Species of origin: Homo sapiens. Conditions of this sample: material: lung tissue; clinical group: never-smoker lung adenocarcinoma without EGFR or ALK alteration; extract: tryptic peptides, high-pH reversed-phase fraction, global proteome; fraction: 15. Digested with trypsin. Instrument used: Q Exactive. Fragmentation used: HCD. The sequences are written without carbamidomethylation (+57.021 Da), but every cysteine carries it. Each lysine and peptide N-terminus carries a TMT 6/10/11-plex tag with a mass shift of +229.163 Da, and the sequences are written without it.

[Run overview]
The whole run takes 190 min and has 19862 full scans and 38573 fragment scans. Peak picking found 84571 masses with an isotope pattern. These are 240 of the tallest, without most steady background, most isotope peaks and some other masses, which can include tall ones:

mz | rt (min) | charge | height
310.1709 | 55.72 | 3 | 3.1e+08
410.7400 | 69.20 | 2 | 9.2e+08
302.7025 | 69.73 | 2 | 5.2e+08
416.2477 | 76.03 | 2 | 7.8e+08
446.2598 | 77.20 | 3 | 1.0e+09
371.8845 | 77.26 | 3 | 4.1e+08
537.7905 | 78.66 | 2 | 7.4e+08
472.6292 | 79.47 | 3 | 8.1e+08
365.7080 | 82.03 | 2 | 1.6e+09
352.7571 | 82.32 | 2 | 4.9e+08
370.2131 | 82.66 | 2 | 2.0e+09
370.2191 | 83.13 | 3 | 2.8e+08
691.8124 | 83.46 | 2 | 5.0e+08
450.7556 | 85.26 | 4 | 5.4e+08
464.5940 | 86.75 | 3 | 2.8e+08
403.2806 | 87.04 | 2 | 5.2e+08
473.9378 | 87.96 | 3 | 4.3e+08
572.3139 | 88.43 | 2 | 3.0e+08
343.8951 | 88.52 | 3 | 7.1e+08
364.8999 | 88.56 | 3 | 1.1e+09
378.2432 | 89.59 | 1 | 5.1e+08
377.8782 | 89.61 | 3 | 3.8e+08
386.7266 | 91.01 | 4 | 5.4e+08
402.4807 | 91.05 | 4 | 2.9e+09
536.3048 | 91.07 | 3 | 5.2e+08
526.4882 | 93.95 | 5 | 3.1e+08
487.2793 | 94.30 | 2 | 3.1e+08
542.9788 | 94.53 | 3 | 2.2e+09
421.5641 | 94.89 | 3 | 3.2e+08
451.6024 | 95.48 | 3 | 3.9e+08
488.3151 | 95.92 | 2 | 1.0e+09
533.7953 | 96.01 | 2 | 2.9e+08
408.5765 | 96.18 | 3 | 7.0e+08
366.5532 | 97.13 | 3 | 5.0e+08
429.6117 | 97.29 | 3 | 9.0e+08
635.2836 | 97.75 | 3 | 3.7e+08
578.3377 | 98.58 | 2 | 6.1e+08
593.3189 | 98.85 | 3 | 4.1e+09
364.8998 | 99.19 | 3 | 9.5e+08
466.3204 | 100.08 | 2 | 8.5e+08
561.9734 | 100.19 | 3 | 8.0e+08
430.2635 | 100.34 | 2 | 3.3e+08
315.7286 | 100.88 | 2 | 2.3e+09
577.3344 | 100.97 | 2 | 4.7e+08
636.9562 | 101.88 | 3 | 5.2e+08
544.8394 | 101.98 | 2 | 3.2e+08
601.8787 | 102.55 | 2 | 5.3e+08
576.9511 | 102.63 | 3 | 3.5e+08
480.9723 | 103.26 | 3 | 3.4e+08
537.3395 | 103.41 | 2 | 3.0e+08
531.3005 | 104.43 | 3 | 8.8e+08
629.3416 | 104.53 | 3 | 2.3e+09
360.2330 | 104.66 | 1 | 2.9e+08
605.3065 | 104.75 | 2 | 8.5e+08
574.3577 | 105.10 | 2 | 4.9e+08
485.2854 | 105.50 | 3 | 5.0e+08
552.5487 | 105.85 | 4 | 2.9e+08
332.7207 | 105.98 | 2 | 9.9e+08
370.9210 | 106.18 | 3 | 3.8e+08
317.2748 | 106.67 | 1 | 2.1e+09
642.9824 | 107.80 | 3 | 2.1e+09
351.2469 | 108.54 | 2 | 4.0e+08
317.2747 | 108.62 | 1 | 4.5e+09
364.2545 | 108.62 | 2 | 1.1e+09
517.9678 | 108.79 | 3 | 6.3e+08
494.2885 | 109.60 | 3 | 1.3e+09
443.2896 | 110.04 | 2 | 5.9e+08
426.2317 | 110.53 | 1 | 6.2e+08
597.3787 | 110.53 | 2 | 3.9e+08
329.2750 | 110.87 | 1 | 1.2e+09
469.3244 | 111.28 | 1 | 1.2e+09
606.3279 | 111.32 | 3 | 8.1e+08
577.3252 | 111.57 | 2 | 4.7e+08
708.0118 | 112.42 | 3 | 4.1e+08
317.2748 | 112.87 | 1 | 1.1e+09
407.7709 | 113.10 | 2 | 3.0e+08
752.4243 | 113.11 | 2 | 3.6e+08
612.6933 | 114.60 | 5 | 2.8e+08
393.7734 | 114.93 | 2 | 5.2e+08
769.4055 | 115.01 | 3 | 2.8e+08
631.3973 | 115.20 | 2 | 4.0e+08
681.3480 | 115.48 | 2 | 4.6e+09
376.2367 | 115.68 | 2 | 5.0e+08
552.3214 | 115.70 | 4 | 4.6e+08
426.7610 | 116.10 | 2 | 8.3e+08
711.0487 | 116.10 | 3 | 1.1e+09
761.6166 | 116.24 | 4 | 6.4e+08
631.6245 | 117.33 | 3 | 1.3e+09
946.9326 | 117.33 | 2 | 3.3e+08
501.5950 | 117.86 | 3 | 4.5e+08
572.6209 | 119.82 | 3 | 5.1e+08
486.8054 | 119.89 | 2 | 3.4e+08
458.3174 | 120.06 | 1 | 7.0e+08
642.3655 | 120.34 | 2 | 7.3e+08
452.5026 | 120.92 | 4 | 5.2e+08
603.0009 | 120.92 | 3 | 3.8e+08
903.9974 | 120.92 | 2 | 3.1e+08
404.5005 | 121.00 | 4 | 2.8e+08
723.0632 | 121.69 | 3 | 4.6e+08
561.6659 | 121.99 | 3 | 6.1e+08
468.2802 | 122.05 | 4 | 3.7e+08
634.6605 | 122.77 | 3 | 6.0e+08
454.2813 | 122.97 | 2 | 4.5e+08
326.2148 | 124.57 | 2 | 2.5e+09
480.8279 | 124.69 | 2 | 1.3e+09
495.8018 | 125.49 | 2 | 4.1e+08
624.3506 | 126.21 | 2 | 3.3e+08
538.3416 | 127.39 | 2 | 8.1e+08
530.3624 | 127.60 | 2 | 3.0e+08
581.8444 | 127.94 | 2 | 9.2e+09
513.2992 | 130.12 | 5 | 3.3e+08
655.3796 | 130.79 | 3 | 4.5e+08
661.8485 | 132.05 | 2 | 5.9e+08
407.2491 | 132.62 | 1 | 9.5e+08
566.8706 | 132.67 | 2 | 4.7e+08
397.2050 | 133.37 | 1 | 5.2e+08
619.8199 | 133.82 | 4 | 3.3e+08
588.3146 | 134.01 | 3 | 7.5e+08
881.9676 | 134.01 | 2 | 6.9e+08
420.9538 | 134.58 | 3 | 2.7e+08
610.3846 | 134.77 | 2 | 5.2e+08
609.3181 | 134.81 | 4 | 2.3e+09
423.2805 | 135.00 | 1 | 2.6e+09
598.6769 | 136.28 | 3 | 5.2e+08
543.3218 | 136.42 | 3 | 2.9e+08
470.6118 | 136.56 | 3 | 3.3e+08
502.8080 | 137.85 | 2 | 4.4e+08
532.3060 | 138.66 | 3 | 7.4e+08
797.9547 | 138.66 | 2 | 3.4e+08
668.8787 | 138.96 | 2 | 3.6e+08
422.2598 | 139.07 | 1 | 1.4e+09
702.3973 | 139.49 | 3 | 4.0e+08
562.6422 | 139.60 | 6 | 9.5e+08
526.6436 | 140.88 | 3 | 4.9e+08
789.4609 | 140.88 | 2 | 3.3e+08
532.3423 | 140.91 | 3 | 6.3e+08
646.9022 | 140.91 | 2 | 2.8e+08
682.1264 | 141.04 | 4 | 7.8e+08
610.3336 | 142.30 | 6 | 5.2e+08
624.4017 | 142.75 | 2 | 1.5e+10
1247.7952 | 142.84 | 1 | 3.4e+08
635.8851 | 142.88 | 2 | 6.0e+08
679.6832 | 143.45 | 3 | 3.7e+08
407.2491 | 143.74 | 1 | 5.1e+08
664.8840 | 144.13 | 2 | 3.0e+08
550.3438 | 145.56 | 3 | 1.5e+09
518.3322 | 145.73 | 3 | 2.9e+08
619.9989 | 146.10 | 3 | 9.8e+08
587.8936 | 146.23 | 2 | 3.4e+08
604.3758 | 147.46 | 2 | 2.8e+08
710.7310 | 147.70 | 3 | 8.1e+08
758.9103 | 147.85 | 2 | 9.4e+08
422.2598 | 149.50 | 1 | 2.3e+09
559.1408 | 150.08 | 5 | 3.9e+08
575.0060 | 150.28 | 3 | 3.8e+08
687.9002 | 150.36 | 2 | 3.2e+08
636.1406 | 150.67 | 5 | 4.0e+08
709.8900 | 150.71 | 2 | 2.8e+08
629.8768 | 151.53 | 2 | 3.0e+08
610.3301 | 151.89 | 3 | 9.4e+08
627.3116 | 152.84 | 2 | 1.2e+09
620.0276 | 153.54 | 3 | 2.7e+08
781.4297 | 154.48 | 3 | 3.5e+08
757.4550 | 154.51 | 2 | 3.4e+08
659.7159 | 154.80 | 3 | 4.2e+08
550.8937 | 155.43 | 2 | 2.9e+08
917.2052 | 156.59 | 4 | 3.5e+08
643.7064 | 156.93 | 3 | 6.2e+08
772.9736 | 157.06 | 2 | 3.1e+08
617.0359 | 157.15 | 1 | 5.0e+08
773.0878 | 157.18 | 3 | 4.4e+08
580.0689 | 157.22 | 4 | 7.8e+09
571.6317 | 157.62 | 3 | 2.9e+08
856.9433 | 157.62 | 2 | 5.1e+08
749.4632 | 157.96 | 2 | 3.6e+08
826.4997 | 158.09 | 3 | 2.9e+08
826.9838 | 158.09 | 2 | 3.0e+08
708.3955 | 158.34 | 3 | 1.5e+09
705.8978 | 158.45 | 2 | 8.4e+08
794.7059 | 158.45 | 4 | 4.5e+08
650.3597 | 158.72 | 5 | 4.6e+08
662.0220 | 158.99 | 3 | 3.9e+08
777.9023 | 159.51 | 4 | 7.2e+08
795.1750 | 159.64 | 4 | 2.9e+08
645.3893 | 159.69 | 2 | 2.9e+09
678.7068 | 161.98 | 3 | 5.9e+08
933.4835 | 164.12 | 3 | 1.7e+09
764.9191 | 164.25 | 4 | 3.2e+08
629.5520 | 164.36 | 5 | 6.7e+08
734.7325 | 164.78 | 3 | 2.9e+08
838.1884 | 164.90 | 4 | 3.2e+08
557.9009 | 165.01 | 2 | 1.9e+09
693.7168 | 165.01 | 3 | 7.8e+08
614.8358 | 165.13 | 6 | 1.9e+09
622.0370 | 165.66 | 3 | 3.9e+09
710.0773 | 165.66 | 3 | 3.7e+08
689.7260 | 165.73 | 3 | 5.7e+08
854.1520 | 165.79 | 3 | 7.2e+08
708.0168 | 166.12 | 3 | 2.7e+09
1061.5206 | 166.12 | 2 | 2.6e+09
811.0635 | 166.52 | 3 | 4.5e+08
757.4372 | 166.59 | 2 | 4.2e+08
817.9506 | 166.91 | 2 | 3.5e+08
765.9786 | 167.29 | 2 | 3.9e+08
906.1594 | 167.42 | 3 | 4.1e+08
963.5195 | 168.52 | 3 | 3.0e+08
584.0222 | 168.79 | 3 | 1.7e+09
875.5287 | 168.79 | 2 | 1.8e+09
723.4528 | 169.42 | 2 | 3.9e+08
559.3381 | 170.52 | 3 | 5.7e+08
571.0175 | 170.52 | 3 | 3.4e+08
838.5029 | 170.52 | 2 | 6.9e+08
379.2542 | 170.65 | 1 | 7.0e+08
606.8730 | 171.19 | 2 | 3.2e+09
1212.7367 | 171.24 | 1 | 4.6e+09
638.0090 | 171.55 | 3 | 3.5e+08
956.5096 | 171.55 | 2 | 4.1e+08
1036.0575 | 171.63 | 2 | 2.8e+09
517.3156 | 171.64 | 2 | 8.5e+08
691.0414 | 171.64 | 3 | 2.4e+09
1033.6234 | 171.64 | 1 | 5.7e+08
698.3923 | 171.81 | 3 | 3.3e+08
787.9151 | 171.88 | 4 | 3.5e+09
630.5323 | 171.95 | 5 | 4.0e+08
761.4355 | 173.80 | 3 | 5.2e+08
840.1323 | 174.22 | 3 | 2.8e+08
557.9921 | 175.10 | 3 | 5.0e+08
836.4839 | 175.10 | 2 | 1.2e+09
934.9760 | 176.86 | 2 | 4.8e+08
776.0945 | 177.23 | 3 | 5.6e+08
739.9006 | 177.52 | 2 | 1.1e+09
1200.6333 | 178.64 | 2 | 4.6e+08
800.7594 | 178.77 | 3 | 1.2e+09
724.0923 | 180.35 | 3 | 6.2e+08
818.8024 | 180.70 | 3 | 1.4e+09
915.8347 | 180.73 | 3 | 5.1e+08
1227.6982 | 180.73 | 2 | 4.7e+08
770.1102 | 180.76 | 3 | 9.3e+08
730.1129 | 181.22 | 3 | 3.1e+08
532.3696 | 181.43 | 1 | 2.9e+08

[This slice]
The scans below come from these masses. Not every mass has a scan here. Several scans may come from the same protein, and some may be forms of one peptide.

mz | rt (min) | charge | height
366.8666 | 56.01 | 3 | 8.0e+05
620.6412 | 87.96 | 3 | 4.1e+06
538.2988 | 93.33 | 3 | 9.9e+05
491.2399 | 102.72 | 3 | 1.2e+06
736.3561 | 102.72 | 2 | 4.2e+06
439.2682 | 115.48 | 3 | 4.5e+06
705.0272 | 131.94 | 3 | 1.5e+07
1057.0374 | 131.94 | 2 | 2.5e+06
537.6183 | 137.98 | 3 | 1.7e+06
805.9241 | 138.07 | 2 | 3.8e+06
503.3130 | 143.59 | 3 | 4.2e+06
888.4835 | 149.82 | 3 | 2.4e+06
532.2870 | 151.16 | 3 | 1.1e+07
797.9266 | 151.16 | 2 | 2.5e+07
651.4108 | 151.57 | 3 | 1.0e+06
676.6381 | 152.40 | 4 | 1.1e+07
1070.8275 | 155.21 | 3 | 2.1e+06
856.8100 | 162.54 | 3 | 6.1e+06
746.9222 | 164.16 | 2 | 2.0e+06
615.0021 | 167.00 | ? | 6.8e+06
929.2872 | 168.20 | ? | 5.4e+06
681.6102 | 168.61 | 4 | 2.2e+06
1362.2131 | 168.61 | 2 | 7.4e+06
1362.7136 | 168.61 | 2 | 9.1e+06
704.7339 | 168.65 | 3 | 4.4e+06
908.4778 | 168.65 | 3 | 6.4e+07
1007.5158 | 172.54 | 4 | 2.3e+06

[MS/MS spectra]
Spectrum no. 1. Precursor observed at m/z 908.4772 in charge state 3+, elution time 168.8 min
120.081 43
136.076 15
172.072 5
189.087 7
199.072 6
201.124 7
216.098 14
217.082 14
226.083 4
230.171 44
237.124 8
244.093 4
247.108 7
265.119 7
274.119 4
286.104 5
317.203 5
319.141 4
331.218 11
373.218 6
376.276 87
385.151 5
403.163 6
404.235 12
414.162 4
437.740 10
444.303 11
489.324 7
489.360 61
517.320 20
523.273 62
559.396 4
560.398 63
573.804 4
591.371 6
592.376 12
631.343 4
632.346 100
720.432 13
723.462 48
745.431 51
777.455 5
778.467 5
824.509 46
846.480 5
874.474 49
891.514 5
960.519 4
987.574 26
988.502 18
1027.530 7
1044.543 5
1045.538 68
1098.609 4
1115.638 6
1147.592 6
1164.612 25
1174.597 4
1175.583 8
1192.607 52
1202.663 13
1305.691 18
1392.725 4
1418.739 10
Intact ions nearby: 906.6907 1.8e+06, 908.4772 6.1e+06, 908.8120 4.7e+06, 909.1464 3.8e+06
Possible identities:
#1 SSIDIENGFISESQYTYALK, probability 99%
Ion assignments: 120.08 (imm F), 136.08 (imm Y), 172.07 (int. NG), 189.09 (int. SE-CO), 199.07 (int. SE-H2O), 201.12 (int. SI), 216.10 (int. SQ), 217.08 (int. SE), 226.08 (int. EN-H2O), 230.17 (tag ion), 237.12 (int. YT-CO), 244.09 (int. EN), 247.11 (int. YT-H2O), 265.12 (int. YT), 317.20 (b1), 319.14 (int. NGF), 376.28 (y1), 404.24 (b2), 489.32 (a3), 489.36 (y2), 517.32 (b3), 560.40 (y3), 632.35 (b4), 723.46 (y4), 745.43 (b5), 824.51 (y5), 846.48 (a6), 874.47 (b6), 987.57 (y6), 1027.53 (b8-H2O), 1045.54 (b8), 1098.61 (y7-NH3), 1115.64 (y7), 1164.61 (a9), 1174.60 (b9-H2O), 1175.58 (b9-NH3), 1192.61 (b9), 1202.66 (y8), 1305.69 (b10), 1392.73 (b11), 1418.74 (y10)

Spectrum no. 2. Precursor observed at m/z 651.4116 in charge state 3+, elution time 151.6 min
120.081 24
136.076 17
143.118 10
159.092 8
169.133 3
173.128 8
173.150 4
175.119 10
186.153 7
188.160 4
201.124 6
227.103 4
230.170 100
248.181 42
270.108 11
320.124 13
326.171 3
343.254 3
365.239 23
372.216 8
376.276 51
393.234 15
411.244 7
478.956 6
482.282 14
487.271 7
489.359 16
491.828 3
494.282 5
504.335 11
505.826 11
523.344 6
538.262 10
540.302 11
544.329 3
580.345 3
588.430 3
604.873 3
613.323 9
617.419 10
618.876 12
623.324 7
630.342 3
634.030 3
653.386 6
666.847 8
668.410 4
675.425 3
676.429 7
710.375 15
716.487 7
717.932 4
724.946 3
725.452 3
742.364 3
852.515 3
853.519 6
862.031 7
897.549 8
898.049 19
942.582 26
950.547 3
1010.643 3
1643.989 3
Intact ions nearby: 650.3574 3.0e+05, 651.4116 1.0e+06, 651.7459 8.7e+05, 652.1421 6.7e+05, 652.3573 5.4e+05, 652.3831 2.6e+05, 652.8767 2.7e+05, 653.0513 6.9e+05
Possible identities:
#1 YFLKPEVLQK, probability 99%
Ion assignments: 120.08 (imm F), 136.08 (imm Y), 230.17 (tag ion), 326.17 (int. PEV), 365.24 (a1), 376.28 (y1), 393.23 (b1), 504.34 (y2), 505.83 (b4²⁺), 540.30 (b2), 617.42 (y3), 618.88 (b6²⁺), 653.39 (b3), 668.41 (b7²⁺), 716.49 (y4), 724.95 (b8²⁺), 725.45 (b8²⁺ M+1), 942.58 (y6), 1010.64 (b4)

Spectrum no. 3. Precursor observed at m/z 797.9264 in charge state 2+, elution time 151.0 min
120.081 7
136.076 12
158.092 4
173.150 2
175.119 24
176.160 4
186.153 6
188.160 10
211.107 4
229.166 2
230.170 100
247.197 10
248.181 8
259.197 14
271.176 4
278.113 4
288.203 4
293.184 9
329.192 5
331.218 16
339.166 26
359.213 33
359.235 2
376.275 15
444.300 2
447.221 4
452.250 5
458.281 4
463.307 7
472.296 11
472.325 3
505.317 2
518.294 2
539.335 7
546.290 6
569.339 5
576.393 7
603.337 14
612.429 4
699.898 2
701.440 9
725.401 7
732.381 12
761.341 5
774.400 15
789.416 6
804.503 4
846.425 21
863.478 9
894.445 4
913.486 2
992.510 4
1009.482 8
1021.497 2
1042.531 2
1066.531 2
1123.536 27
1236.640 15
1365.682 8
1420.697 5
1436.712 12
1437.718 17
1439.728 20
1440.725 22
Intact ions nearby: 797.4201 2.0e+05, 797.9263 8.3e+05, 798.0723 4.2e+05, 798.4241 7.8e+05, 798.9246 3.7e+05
Possible identities:
#1 EIMENYNIALR, probability 99%
Ion assignments: 136.08 (imm Y), 158.09 (y1-NH3), 175.12 (y1), 230.17 (tag ion), 271.18 (y2-NH3), 288.20 (y2), 331.22 (a1), 359.21 (b1), 359.24 (y3), 444.30 (a2), 472.30 (b2), 472.33 (y4), 569.34 (y5-NH3), 603.34 (b3), 732.38 (b4), 789.42 (precursor-NH3²⁺), 846.43 (b5), 863.48 (y7), 992.51 (y8), 1009.48 (b6), 1123.54 (b7), 1236.64 (y10)

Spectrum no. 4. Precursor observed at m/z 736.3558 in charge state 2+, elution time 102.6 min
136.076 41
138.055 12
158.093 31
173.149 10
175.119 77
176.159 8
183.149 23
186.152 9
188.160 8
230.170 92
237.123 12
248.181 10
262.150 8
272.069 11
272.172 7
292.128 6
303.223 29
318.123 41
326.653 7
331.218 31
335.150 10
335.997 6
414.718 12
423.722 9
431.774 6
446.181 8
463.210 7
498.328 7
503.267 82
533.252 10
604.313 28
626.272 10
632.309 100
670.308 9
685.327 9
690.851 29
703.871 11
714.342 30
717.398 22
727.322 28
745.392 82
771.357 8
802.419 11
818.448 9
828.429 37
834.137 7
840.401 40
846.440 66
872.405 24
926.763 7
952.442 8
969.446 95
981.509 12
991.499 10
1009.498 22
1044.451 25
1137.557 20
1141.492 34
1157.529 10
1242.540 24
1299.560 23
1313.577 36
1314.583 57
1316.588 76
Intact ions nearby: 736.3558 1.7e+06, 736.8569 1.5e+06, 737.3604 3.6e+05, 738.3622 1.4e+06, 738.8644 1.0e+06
Possible identities:
#1 TGDEITYQCR, probability 99%
Ion assignments: 136.08 (imm Y), 158.09 (y1-NH3), 175.12 (y1), 230.17 (tag ion), 292.13 (int. YQ), 303.22 (a1), 318.12 (y2-NH3), 331.22 (b1), 335.15 (y2), 446.18 (y3-NH3), 463.21 (y3), 503.27 (b3), 604.31 (a4), 626.27 (y4), 632.31 (b4), 717.40 (a5), 727.32 (y5), 745.39 (b5), 818.45 (a6), 828.43 (b6-H2O), 840.40 (y6), 846.44 (b6), 969.45 (y7), 981.51 (a7), 991.50 (b7-H2O), 1009.50 (b7), 1137.56 (b8), 1141.49 (y9)

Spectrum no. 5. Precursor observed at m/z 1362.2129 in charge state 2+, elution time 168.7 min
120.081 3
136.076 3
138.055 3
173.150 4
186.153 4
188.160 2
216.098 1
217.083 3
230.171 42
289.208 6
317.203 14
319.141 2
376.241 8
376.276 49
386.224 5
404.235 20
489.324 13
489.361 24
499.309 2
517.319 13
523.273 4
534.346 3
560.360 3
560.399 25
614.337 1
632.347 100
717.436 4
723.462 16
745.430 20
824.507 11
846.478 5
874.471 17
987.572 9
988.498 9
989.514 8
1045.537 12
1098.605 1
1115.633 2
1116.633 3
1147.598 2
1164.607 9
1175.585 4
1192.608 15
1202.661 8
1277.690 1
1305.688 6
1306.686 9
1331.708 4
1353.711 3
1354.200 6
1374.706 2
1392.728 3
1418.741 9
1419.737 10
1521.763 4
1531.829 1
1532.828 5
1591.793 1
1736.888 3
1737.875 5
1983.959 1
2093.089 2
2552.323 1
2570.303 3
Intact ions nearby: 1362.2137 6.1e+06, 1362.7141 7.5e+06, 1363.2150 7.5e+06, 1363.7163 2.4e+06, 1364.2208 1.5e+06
The same neutral mass as scan 1, at another charge and at about the same time. Recurring here: that scan's y2, y3, y4, y5, y6, y7, y8 and y10.
Possible identities:
#1 SSIDIENGFISESQYTYALK, probability 99%
Ion assignments: 120.08 (imm F), 136.08 (imm Y), 216.10 (int. SQ), 217.08 (int. SE), 230.17 (tag ion), 289.21 (a1), 317.20 (b1), 319.14 (int. NGF), 376.24 (a2), 376.28 (y1), 386.22 (b2-H2O), 404.24 (b2), 489.32 (a3), 489.36 (y2), 499.31 (b3-H2O), 517.32 (b3), 560.40 (y3), 614.34 (b4-H2O), 632.35 (b4), 717.44 (a5), 723.46 (y4), 745.43 (b5), 824.51 (y5), 846.48 (a6), 874.47 (b6), 987.57 (y6), 1045.54 (b8), 1098.61 (y7-NH3), 1115.63 (y7), 1164.61 (a9), 1175.59 (b9-NH3), 1192.61 (b9), 1202.66 (y8), 1277.69 (a10), 1305.69 (b10), 1331.71 (y9), 1353.71 (precursor-NH3²⁺), 1374.71 (b11-H2O), 1392.73 (b11), 1418.74 (y10), 1419.74 (y10 M+1), 1521.76 (b12), 1531.83 (y11), 1983.96 (b16-NH3)

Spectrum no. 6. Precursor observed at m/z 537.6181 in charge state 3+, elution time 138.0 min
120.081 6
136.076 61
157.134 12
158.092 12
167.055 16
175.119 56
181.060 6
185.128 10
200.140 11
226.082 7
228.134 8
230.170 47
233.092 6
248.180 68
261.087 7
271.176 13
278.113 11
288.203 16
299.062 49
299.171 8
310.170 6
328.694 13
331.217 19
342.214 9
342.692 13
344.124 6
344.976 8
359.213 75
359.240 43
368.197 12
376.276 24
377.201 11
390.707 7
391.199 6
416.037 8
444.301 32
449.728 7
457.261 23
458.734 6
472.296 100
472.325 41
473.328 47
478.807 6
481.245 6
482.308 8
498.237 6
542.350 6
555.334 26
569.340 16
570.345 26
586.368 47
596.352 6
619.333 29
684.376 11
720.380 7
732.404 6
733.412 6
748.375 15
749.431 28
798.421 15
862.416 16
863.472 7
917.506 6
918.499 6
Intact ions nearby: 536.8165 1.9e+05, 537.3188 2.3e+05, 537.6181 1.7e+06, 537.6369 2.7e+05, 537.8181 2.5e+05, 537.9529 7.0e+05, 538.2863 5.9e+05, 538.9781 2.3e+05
Relative to scan 3, this peptide measures about 15.99 Da heavier. Shared peaks include scan 3's b1, b2, y1, y2, y3, y4 and y7. Shifted by that mass: scan 3's b3 to 619.33, b4 to 748.38, b5 to 862.42.
Possible identities:
#1 EIM[Oxidation]ENYNIALR, probability 99%
Ion assignments: 136.08 (imm Y), 157.13 (int. IA-CO), 158.09 (y1-NH3), 175.12 (y1), 185.13 (int. IA), 200.14 (int. NI-CO), 228.13 (int. NI), 230.17 (tag ion), 271.18 (y2-NH3), 278.11 (int. NY), 288.20 (y2), 299.17 (int. NIA), 331.22 (a1), 342.21 (y3-NH3), 359.21 (b1), 359.24 (y3), 391.20 (int. YNI), 444.30 (a2), 472.30 (b2), 472.33 (y4), 555.33 (b3-CH4SO), 569.34 (y5-NH3), 586.37 (y5), 619.33 (b3), 684.38 (b4-CH4SO), 720.38 (a4), 732.40 (y6-NH3), 748.38 (b4), 749.43 (y6), 798.42 (b5-CH4SO), 862.42 (b5), 863.47 (y7)

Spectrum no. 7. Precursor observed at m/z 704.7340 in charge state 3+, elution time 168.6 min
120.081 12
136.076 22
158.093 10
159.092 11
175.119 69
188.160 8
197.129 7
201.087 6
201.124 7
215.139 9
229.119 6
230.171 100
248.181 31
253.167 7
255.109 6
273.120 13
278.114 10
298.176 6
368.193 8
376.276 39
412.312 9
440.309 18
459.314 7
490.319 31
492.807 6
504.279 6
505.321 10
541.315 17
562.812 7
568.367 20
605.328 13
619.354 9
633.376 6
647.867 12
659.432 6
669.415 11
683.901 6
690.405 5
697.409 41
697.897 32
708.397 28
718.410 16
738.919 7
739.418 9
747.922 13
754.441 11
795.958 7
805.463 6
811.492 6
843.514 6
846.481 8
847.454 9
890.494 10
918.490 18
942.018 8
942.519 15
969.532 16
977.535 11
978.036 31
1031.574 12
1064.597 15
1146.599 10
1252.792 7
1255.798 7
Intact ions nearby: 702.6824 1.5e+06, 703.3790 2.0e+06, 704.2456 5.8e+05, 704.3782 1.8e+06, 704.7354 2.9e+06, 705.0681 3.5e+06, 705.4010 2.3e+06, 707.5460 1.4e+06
Possible identities:
#1 PIQEIRDLAEITTLDR, probability 99%
Ion assignments: 158.09 (y1-NH3), 175.12 (y1), 197.13 (int. IT-H2O), 201.09 (int. AE), 201.12 (int. DL-CO), 215.14 (int. IT), 229.12 (int. DL), 230.17 (tag ion), 273.12 (y2-NH3), 412.31 (a2), 440.31 (b2), 504.28 (y4), 541.32 (b7²⁺), 568.37 (b3), 605.33 (y5), 633.38 (b9²⁺), 669.42 (a4), 697.41 (b4), 697.90 (b10²⁺), 708.40 (y12²⁺), 718.41 (y6), 754.44 (b11²⁺), 795.96 (b12-H2O²⁺), 846.48 (b13-H2O²⁺), 847.45 (y7), 918.49 (y8), 1031.57 (y9), 1064.60 (b7-NH3), 1146.60 (y10)

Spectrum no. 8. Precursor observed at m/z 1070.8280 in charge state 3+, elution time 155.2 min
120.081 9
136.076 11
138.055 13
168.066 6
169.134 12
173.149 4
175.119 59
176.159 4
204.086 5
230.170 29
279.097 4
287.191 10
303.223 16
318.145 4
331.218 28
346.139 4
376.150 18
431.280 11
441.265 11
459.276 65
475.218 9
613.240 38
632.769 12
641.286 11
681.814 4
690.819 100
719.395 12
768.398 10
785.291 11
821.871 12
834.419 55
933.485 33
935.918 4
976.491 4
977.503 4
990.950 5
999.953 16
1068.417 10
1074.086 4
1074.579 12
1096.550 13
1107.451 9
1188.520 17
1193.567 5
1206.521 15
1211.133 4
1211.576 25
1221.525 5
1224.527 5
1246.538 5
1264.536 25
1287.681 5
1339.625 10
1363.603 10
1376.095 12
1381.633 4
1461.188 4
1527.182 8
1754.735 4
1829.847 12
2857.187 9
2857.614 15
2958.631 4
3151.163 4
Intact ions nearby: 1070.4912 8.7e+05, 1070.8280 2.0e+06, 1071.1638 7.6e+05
Possible identities:
#1 TQPYDVYDQVEFDVPVGSRGDCYDR with an M+1 precursor, probability 99%
Ion assignments: 120.08 (imm F), 136.08 (imm Y), 175.12 (y1), 230.17 (tag ion), 279.10 (int. YD), 303.22 (a1), 331.22 (b1), 376.15 (int. PYD), 431.28 (a2), 441.27 (b2-H2O), 459.28 (b2), 475.22 (int. PYDV), 613.24 (y4), 632.77 (y11-NH3²⁺), 641.29 (y11²⁺), 681.81 (y12-H2O²⁺), 690.82 (y12²⁺), 719.40 (b4), 785.29 (y6), 821.87 (y14²⁺), 834.42 (b5), 933.49 (b6), 935.92 (y16²⁺), 990.95 (y17-H2O²⁺), 999.95 (y17²⁺), 1068.42 (y9-NH3), 1096.55 (b7), 1188.52 (y20²⁺), 1193.57 (b8-H2O), 1211.58 (b8), 1264.54 (y11-NH3), 1339.63 (b9), 1363.60 (y12-NH3), 1376.10 (y23²⁺), 1754.74 (y15-NH3), 1829.85 (b13)

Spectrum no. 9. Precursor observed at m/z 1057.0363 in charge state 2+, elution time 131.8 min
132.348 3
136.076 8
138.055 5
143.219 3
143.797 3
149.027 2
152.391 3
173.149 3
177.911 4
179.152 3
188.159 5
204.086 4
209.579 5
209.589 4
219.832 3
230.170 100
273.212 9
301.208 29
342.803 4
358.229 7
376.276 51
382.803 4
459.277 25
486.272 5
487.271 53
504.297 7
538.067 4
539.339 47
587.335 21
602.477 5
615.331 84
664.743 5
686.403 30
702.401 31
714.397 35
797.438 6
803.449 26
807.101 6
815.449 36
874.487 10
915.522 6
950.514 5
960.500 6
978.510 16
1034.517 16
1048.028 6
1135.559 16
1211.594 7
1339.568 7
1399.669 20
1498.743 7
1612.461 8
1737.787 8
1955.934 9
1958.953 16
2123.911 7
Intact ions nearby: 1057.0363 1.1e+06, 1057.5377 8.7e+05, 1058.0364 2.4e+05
Possible identities:
#1 AGEQVTYTCATYYK, probability 99%
Ion assignments: 136.08 (imm Y), 230.17 (tag ion), 273.21 (a1), 301.21 (b1), 358.23 (b2), 376.28 (y1), 459.28 (a3), 487.27 (b3), 539.34 (y2), 587.34 (a4), 615.33 (b4), 686.40 (a5), 702.40 (y3), 714.40 (b5), 797.44 (b6-H2O), 803.45 (y4), 815.45 (b6), 874.49 (y5), 950.51 (a7), 960.50 (b7-H2O), 978.51 (b7), 1034.52 (y6), 1048.03 (precursor-H2O²⁺), 1135.56 (y7), 1399.67 (y9), 1498.74 (y10), 1737.79 (b13)

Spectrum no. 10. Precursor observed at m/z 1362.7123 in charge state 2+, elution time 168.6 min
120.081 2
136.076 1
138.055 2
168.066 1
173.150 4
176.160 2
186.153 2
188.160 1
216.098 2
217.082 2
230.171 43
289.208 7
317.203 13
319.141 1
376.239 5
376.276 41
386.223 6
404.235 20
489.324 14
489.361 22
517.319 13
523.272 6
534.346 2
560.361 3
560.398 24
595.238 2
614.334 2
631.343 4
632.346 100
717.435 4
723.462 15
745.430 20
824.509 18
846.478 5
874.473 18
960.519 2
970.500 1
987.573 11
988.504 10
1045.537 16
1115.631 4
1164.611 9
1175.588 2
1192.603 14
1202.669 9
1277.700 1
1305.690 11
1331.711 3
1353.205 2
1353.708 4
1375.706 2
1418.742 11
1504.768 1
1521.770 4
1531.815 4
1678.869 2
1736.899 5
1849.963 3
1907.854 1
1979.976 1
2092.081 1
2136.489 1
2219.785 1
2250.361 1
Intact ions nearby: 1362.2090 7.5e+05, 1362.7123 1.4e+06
Possible identities:
#1 SSIDIENGFISESQYTYALK with an M+1 precursor, probability 99%
Ion assignments: 120.08 (imm F), 136.08 (imm Y), 216.10 (int. SQ), 217.08 (int. SE), 230.17 (tag ion), 289.21 (a1), 317.20 (b1), 319.14 (int. NGF), 376.24 (a2), 376.28 (y1), 386.22 (b2-H2O), 404.24 (b2), 489.32 (a3), 489.36 (y2), 517.32 (b3), 560.40 (y3), 614.33 (b4-H2O), 632.35 (b4), 717.44 (a5), 723.46 (y4), 745.43 (b5), 824.51 (y5), 846.48 (a6), 874.47 (b6), 970.50 (b7-H2O), 987.57 (y6), 1045.54 (b8), 1115.63 (y7), 1164.61 (a9), 1175.59 (b9-NH3), 1192.60 (b9), 1202.67 (y8), 1277.70 (a10), 1305.69 (b10), 1331.71 (y9), 1353.21 (precursor-H2O²⁺), 1353.71 (precursor-NH3²⁺), 1375.71 (b11-NH3), 1418.74 (y10), 1521.77 (b12), 1531.82 (y11), 1849.96 (y14), 2092.08 (y16)

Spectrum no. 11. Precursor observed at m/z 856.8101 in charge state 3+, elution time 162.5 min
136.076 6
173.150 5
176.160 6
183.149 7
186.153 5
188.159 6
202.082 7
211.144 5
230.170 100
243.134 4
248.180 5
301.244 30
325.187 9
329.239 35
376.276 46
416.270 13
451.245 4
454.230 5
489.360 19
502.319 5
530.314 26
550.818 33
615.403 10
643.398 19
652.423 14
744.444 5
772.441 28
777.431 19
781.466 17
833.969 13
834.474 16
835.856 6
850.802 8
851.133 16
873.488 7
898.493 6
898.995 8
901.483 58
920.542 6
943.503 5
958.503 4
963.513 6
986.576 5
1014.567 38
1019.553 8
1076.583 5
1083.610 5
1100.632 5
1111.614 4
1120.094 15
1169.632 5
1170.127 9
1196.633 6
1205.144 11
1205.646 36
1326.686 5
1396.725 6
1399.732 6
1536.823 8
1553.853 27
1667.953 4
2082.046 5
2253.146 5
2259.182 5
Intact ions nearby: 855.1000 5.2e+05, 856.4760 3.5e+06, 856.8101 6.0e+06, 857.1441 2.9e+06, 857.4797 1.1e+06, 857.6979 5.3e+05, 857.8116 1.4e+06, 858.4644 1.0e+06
Possible identities:
#1 VSNLEELPLNEYREYIK with an M+1 precursor, probability 99%
Ion assignments: 136.08 (imm Y), 183.15 (int. LP-CO), 202.08 (int. SN), 211.14 (int. LP), 230.17 (tag ion), 243.13 (int. LE), 301.24 (a1), 325.19 (int. PLN), 329.24 (b1), 376.28 (y1), 416.27 (b2), 454.23 (int. PLNE), 489.36 (y2), 502.32 (a3), 530.31 (b3), 550.82 (y6²⁺), 615.40 (a4), 643.40 (b4), 652.42 (y3), 744.44 (a5), 772.44 (b5), 777.43 (y10²⁺), 781.47 (y4), 833.97 (y11²⁺), 834.47 (y11²⁺ M+1), 850.80 (precursor-NH3³⁺), 851.13 (precursor-NH3³⁺ M+1), 873.49 (a6), 898.49 (y12²⁺), 899.00 (y12²⁺ M+1), 901.48 (b6), 920.54 (y5-NH3), 958.50 (b14²⁺), 986.58 (a7), 1014.57 (b7), 1019.55 (y14²⁺), 1076.58 (y15²⁺), 1083.61 (y6-NH3), 1100.63 (y6), 1111.61 (b8), 1120.09 (y16²⁺), 1326.69 (y8-NH3), 1536.82 (y10-NH3), 1553.85 (y10)

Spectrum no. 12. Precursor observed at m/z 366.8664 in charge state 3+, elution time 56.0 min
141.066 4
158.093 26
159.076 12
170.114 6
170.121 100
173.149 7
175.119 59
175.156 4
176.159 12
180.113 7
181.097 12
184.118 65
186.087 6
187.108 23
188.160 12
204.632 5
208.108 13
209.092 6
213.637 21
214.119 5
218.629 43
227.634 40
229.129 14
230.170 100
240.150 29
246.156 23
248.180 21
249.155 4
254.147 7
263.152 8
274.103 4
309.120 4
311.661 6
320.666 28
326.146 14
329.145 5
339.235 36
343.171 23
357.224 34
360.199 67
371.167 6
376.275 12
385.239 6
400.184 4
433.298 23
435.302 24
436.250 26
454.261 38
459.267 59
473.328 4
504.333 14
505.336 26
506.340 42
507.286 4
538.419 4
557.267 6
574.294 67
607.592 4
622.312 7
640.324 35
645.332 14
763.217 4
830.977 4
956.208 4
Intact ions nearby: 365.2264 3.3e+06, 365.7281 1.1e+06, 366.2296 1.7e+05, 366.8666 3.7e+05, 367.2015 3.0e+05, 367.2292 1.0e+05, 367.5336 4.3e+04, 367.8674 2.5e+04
Possible identities:
#1 HSADVNAR, probability 99%
Ion assignments: 141.07 (int. SA-H2O), 158.09 (y1-NH3), 159.08 (int. SA), 175.12 (y1), 184.12 (b1²⁺), 186.09 (int. NA), 214.12 (int. VN), 218.63 (b2-H2O²⁺), 227.63 (b2²⁺), 229.13 (y2-NH3), 230.17 (tag ion), 246.16 (y2), 254.15 (b3-H2O²⁺), 263.15 (b3²⁺), 274.10 (int. SAD), 311.66 (b4-H2O²⁺), 320.67 (b4²⁺), 329.15 (int. DVN), 339.24 (a1), 343.17 (y3-NH3), 360.20 (y3), 400.18 (int. ADVN), 436.25 (b2-H2O), 454.26 (b2), 459.27 (y4), 507.29 (b3-H2O), 557.27 (y5-NH3), 574.29 (y5), 622.31 (b4-H2O), 640.32 (b4), 645.33 (y6)

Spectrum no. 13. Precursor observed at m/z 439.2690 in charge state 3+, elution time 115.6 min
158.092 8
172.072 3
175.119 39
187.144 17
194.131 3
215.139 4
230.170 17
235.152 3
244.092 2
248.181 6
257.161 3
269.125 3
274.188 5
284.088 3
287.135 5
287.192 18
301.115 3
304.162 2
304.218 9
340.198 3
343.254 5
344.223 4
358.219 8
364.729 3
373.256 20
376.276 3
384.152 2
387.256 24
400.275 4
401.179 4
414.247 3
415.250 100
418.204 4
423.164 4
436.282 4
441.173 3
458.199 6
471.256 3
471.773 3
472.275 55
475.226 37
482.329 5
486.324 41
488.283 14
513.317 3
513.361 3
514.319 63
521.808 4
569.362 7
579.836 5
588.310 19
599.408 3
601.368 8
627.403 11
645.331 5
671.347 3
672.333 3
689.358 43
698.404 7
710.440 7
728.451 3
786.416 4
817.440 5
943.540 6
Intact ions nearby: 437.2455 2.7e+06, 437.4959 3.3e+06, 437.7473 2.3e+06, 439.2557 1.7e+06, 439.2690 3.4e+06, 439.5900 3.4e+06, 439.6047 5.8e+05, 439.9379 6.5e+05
Possible identities:
#1 LRSELDVVR, probability 99%
Ion assignments: 158.09 (y1-NH3), 175.12 (y1), 230.17 (tag ion), 257.16 (y2-NH3), 274.19 (y2), 343.25 (b1), 358.22 (b4²⁺), 373.26 (y3), 471.26 (y4-NH3), 472.28 (b6²⁺), 482.33 (b2-NH3), 488.28 (y4), 521.81 (b7²⁺), 569.36 (b3-NH3), 601.37 (y5), 698.40 (b4-NH3), 817.44 (y7), 943.54 (b6)

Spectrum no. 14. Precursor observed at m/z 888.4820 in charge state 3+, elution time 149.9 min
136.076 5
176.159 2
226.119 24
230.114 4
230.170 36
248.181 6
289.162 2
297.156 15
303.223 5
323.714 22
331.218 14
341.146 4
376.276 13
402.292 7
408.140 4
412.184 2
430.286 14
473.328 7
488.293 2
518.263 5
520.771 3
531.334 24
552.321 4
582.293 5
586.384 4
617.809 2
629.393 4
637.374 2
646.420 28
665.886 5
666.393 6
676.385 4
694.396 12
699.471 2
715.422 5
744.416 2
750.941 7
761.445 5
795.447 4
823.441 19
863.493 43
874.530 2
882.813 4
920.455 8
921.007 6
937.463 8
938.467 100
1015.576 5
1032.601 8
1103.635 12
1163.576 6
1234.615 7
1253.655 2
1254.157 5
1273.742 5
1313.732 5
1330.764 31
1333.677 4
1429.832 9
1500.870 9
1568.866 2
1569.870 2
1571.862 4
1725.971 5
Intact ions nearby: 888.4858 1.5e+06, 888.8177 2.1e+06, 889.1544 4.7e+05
Possible identities:
#1 TVTYEDPQAVGGLASALDNRK, probability 99%
Ion assignments: 136.08 (imm Y), 226.12 (int. PQ), 230.11 (int. ASA), 230.17 (tag ion), 297.16 (int. PQA), 303.22 (a1), 323.71 (y3²⁺), 331.22 (b1), 341.15 (int. DPQ), 376.28 (y1), 402.29 (a2), 408.14 (int. YED), 412.18 (int. DPQA), 430.29 (b2), 531.33 (b3), 552.32 (y8²⁺), 629.39 (y3-NH3), 637.37 (y10²⁺), 646.42 (y3), 665.89 (y11²⁺), 666.39 (y11²⁺ M+1), 676.39 (b4-H2O), 694.40 (b4), 715.42 (y12²⁺), 744.42 (y4-NH3), 750.94 (y13²⁺), 761.45 (y4), 795.45 (a5), 823.44 (b5), 863.49 (y15²⁺), 874.53 (y5), 882.81 (precursor-NH3³⁺), 920.46 (b6-H2O), 921.01 (y16²⁺), 938.47 (b6), 1015.58 (y7-NH3), 1032.60 (y7), 1103.64 (y8), 1163.58 (b8), 1234.62 (b9), 1273.74 (y10), 1313.73 (y11-NH3), 1330.76 (y11), 1333.68 (b10), 1429.83 (y12), 1500.87 (y13), 1725.97 (y15)

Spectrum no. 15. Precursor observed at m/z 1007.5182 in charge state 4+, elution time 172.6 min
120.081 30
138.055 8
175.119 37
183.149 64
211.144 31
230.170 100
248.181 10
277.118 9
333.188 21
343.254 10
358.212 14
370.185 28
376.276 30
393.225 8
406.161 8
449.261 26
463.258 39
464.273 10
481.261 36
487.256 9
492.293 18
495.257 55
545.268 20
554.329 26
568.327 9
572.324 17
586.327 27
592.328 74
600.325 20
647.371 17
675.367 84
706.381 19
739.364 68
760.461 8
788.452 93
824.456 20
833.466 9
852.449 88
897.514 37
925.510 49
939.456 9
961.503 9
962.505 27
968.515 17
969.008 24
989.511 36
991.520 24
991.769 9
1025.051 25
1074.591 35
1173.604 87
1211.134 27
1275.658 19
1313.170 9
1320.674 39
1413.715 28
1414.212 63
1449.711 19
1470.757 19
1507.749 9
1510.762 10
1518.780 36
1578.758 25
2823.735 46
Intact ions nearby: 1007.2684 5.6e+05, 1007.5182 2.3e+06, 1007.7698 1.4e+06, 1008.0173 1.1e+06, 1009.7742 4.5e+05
Possible identities:
#1 FSQM[Oxidation]LHPIFEEASDVIKEEFPNENQVVFAR with an M+2 precursor, probability 99%
Ion assignments: 120.08 (imm F), 175.12 (y1), 183.15 (int. PI-CO), 211.14 (int. PI), 230.17 (tag ion), 277.12 (int. FE), 358.21 (int. PIF), 393.23 (y3), 406.16 (int. FEE), 464.27 (b2), 487.26 (int. PIFE), 492.29 (y4), 495.26 (b6²⁺), 592.33 (b3), 600.33 (b8²⁺), 675.37 (b4-CH4SO), 739.36 (b4), 788.45 (b5-CH4SO), 824.46 (a5), 833.47 (y7), 852.45 (b5), 925.51 (b6-CH4SO), 939.46 (b14²⁺), 962.51 (y8), 968.52 (y14²⁺), 989.51 (b6), 1025.05 (y15²⁺), 1074.59 (y16²⁺), 1173.60 (y10), 1211.13 (y19²⁺), 1275.66 (y20²⁺), 1320.67 (y11), 1413.72 (y22²⁺), 1414.21 (y22²⁺ M+1), 1449.71 (y12), 1518.78 (y24²⁺), 1578.76 (y13)

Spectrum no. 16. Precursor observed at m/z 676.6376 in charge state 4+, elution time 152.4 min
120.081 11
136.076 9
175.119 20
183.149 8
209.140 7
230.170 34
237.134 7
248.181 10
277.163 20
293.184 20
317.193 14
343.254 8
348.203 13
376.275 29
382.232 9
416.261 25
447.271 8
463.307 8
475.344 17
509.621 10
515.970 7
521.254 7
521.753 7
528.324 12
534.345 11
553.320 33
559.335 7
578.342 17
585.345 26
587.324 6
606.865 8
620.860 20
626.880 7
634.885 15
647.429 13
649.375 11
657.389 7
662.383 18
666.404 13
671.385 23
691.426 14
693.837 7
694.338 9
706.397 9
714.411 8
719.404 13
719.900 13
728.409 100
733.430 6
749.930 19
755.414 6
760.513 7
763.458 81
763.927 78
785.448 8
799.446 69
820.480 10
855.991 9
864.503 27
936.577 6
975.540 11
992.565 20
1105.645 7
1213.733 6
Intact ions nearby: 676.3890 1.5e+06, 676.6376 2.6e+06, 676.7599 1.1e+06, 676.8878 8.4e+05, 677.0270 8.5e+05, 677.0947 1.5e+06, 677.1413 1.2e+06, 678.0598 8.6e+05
Possible identities:
#1 ITDRNLINATNAALQTPLHVAAR with an M+1 precursor, probability 99%
Ion assignments: 175.12 (y1), 209.14 (int. HV-CO), 230.17 (tag ion), 237.13 (int. HV), 277.16 (y5²⁺), 317.19 (y3), 343.25 (b1), 348.20 (int. PLH), 382.23 (y7²⁺), 416.26 (y4), 447.27 (int. PLHV), 528.32 (b7²⁺), 553.32 (y5), 585.35 (b8²⁺), 620.86 (b9²⁺), 649.38 (y6-NH3), 662.38 (b10-H2O²⁺), 666.40 (y6), 671.39 (b10²⁺), 719.40 (b11-H2O²⁺), 719.90 (b11-NH3²⁺), 728.41 (b11²⁺), 755.41 (b12-NH3²⁺), 763.46 (y7), 763.93 (b12²⁺), 799.45 (b13²⁺), 855.99 (b14²⁺), 864.50 (y8), 975.54 (y9-NH3), 992.57 (y9), 1105.65 (y10)

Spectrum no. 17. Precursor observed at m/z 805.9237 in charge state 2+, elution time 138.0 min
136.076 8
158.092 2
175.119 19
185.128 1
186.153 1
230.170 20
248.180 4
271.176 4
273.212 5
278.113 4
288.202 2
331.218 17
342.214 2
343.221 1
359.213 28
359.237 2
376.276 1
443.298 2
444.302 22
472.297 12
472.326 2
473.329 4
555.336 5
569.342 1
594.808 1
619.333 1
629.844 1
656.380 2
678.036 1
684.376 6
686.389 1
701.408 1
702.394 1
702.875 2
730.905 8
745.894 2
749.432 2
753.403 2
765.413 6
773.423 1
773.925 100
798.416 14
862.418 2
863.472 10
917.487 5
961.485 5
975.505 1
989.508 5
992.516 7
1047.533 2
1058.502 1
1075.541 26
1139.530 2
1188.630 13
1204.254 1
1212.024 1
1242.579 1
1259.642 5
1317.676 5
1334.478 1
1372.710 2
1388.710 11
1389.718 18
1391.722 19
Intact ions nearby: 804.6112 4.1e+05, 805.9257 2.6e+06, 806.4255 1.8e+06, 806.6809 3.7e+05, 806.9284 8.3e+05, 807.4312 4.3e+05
The same neutral mass as scan 6, at another charge and at about the same time. Recurring here: scan 6's b3, b5, y1, y2, y3, y4, y6 and y7.
Possible identities:
#1 EIM[Oxidation]ENYNIALR, probability 99%
Ion assignments: 136.08 (imm Y), 158.09 (y1-NH3), 175.12 (y1), 230.17 (tag ion), 271.18 (y2-NH3), 288.20 (y2), 331.22 (a1), 342.21 (y3-NH3), 359.21 (b1), 359.24 (y3), 444.30 (a2), 472.30 (b2), 472.33 (y4), 555.34 (b3-CH4SO), 569.34 (y5-NH3), 619.33 (b3), 684.38 (b4-CH4SO), 749.43 (y6), 773.93 (precursor-CH4SO²⁺), 798.42 (b5-CH4SO), 862.42 (b5), 863.47 (y7), 961.49 (b6-CH4SO), 992.52 (y8), 1139.53 (b7), 1188.63 (y10-CH4SO), 1259.64 (b9-CH4SO)

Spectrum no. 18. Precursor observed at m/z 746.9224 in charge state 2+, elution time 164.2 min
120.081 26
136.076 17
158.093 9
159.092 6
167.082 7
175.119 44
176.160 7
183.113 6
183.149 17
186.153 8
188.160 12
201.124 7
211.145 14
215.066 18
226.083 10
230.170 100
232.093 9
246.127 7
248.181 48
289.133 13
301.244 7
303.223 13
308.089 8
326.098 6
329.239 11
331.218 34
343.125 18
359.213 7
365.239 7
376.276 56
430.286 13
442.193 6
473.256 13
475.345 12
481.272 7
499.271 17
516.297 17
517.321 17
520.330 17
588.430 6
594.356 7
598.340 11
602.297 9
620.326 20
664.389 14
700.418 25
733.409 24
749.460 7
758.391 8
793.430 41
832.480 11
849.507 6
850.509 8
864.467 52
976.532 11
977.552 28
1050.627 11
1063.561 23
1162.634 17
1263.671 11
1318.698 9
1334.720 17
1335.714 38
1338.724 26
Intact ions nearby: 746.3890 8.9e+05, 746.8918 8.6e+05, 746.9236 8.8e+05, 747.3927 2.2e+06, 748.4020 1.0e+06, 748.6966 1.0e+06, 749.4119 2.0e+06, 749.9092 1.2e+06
Possible identities:
#1 TVSFEALPIMR, probability 99%
Ion assignments: 120.08 (imm F), 158.09 (y1-NH3), 175.12 (y1), 230.17 (tag ion), 289.13 (y2-NH3), 303.22 (a1), 331.22 (b1), 430.29 (b2), 499.27 (y4-NH3), 516.30 (y4), 517.32 (b3), 664.39 (b4), 700.42 (y6), 793.43 (b5), 864.47 (b6), 976.53 (y8), 977.55 (b7), 1063.56 (y9), 1162.63 (y10)
Further peaks fit a co-eluting peptide: GADFLVTEVENGGSLGSK (3+, m/z 746.74): 376.28 (y1), 473.26 (b3), 520.33 (y3), 620.33 (b4), 733.41 (b5), 832.48 (b6)

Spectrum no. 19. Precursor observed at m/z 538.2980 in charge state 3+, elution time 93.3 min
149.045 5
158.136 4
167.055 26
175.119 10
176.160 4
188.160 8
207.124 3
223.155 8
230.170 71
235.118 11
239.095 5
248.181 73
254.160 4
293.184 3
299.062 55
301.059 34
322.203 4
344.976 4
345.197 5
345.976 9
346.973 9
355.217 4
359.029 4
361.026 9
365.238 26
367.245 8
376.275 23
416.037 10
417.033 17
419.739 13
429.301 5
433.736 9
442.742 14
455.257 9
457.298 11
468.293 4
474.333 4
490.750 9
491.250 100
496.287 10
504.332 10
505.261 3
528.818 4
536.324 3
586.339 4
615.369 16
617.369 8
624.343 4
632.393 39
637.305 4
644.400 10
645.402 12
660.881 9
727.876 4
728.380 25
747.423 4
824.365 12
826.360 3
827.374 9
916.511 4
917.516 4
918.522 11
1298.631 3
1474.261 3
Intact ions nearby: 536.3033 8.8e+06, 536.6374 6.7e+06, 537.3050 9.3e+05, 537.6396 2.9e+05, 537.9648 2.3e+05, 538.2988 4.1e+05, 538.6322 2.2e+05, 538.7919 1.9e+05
Possible identities: unknown

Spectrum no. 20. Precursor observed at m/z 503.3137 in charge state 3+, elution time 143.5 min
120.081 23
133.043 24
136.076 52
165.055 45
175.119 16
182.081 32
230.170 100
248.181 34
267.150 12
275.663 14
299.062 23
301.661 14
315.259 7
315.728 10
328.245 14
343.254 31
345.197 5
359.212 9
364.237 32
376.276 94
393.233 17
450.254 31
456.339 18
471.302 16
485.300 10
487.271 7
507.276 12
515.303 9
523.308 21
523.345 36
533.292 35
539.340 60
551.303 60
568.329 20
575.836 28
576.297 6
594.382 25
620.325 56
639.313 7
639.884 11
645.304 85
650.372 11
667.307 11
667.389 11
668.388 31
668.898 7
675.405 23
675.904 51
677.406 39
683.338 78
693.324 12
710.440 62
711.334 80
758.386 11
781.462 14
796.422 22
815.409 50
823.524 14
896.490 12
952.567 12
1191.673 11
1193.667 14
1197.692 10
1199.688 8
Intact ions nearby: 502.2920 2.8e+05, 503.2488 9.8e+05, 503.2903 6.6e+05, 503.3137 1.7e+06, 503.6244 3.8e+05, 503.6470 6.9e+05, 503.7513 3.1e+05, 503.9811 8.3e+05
Possible identities:
#1 LLRDLEYK, probability 99%
Ion assignments: 136.08 (imm Y), 230.17 (tag ion), 315.26 (a1), 343.25 (b1), 364.24 (b4²⁺), 376.28 (y1), 456.34 (b2), 485.30 (b6²⁺), 539.34 (y2), 650.37 (y3-H2O), 668.39 (y3), 710.44 (b4-NH3), 781.46 (y4), 823.52 (b5-NH3), 896.49 (y5), 952.57 (b6-NH3)

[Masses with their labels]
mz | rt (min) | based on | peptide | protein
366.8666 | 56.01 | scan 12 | HSADVNAR | ANKRD28 (or a close relative)
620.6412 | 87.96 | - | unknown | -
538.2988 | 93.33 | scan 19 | unknown | -
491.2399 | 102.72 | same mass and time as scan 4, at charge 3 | TGDEITYQCR | CFH
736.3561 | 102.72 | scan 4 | TGDEITYQCR | CFH
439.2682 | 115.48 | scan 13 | LRSELDVVR | TOM1L2
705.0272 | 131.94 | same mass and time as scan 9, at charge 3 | AGEQVTYTCATYYK | CFH
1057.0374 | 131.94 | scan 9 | AGEQVTYTCATYYK | CFH
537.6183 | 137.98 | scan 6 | EIM[Oxidation]ENYNIALR | CFH (or a close relative)
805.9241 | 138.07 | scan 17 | EIM[Oxidation]ENYNIALR | CFH (or a close relative)
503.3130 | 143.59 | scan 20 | LLRDLEYK | TRIM26
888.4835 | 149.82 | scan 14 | TVTYEDPQAVGGLASALDNRK | TOM1L2
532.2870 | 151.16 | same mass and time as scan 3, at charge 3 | EIMENYNIALR | CFH (or a close relative)
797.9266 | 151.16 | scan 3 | EIMENYNIALR | CFH (or a close relative)
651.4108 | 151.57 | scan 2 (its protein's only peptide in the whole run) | YFLKPEVLQK | NCEH1 (rests on one peptide)
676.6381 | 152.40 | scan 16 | ITDRNLINATNAALQTPLHVAAR with an M+1 precursor | ANKRD28
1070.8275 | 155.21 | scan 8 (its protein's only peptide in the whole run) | TQPYDVYDQVEFDVPVGSRGDCYDR with an M+1 precursor | NDUFS2 (rests on one peptide)
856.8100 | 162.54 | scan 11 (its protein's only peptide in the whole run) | VSNLEELPLNEYREYIK with an M+1 precursor | AIFM2 (rests on one peptide)
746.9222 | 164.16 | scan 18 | TVSFEALPIMR | ANKRD28
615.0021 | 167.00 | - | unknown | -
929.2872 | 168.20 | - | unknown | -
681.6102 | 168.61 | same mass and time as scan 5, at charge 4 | SSIDIENGFISESQYTYALK | CFH
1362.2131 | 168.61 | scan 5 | SSIDIENGFISESQYTYALK | CFH
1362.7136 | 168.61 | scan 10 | SSIDIENGFISESQYTYALK with an M+1 precursor | CFH
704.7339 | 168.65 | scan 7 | PIQEIRDLAEITTLDR | ERP44
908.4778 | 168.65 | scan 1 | SSIDIENGFISESQYTYALK | CFH
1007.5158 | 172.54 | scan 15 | FSQM[Oxidation]LHPIFEEASDVIKEEFPNENQVVFAR with an M+2 precursor | ERP44

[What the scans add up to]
- Scans 1, 3, 4, 5, 6, 9, 10 and 17: 4 peptides of Complement factor H (CFH, P08603). These scans cover residues 286-295, 451-470, 1010-1023 and 1172-1182 of its 1231 residues. 1 of the peptides could also come from a close relative.
- Scans 7 and 15: 2 peptides of Endoplasmic reticulum resident protein 44 (ERP44, Q9BS26). These scans cover residues 60-89 and 143-158 of its 406 residues.
- Scans 12, 16 and 18: 3 peptides of Serine/threonine-protein phosphatase 6 regulatory ankyrin repeat subunit A (ANKRD28, O15084). These scans cover residues 96-103, 913-935 and 1009-1019 of its 1053 residues. 1 of the peptides could also come from a close relative.
- Scans 13 and 14: 2 peptides of TOM1-like protein 2 (TOM1L2, Q6ZVM7). These scans cover residues 224-232 and 401-421 of its 507 residues.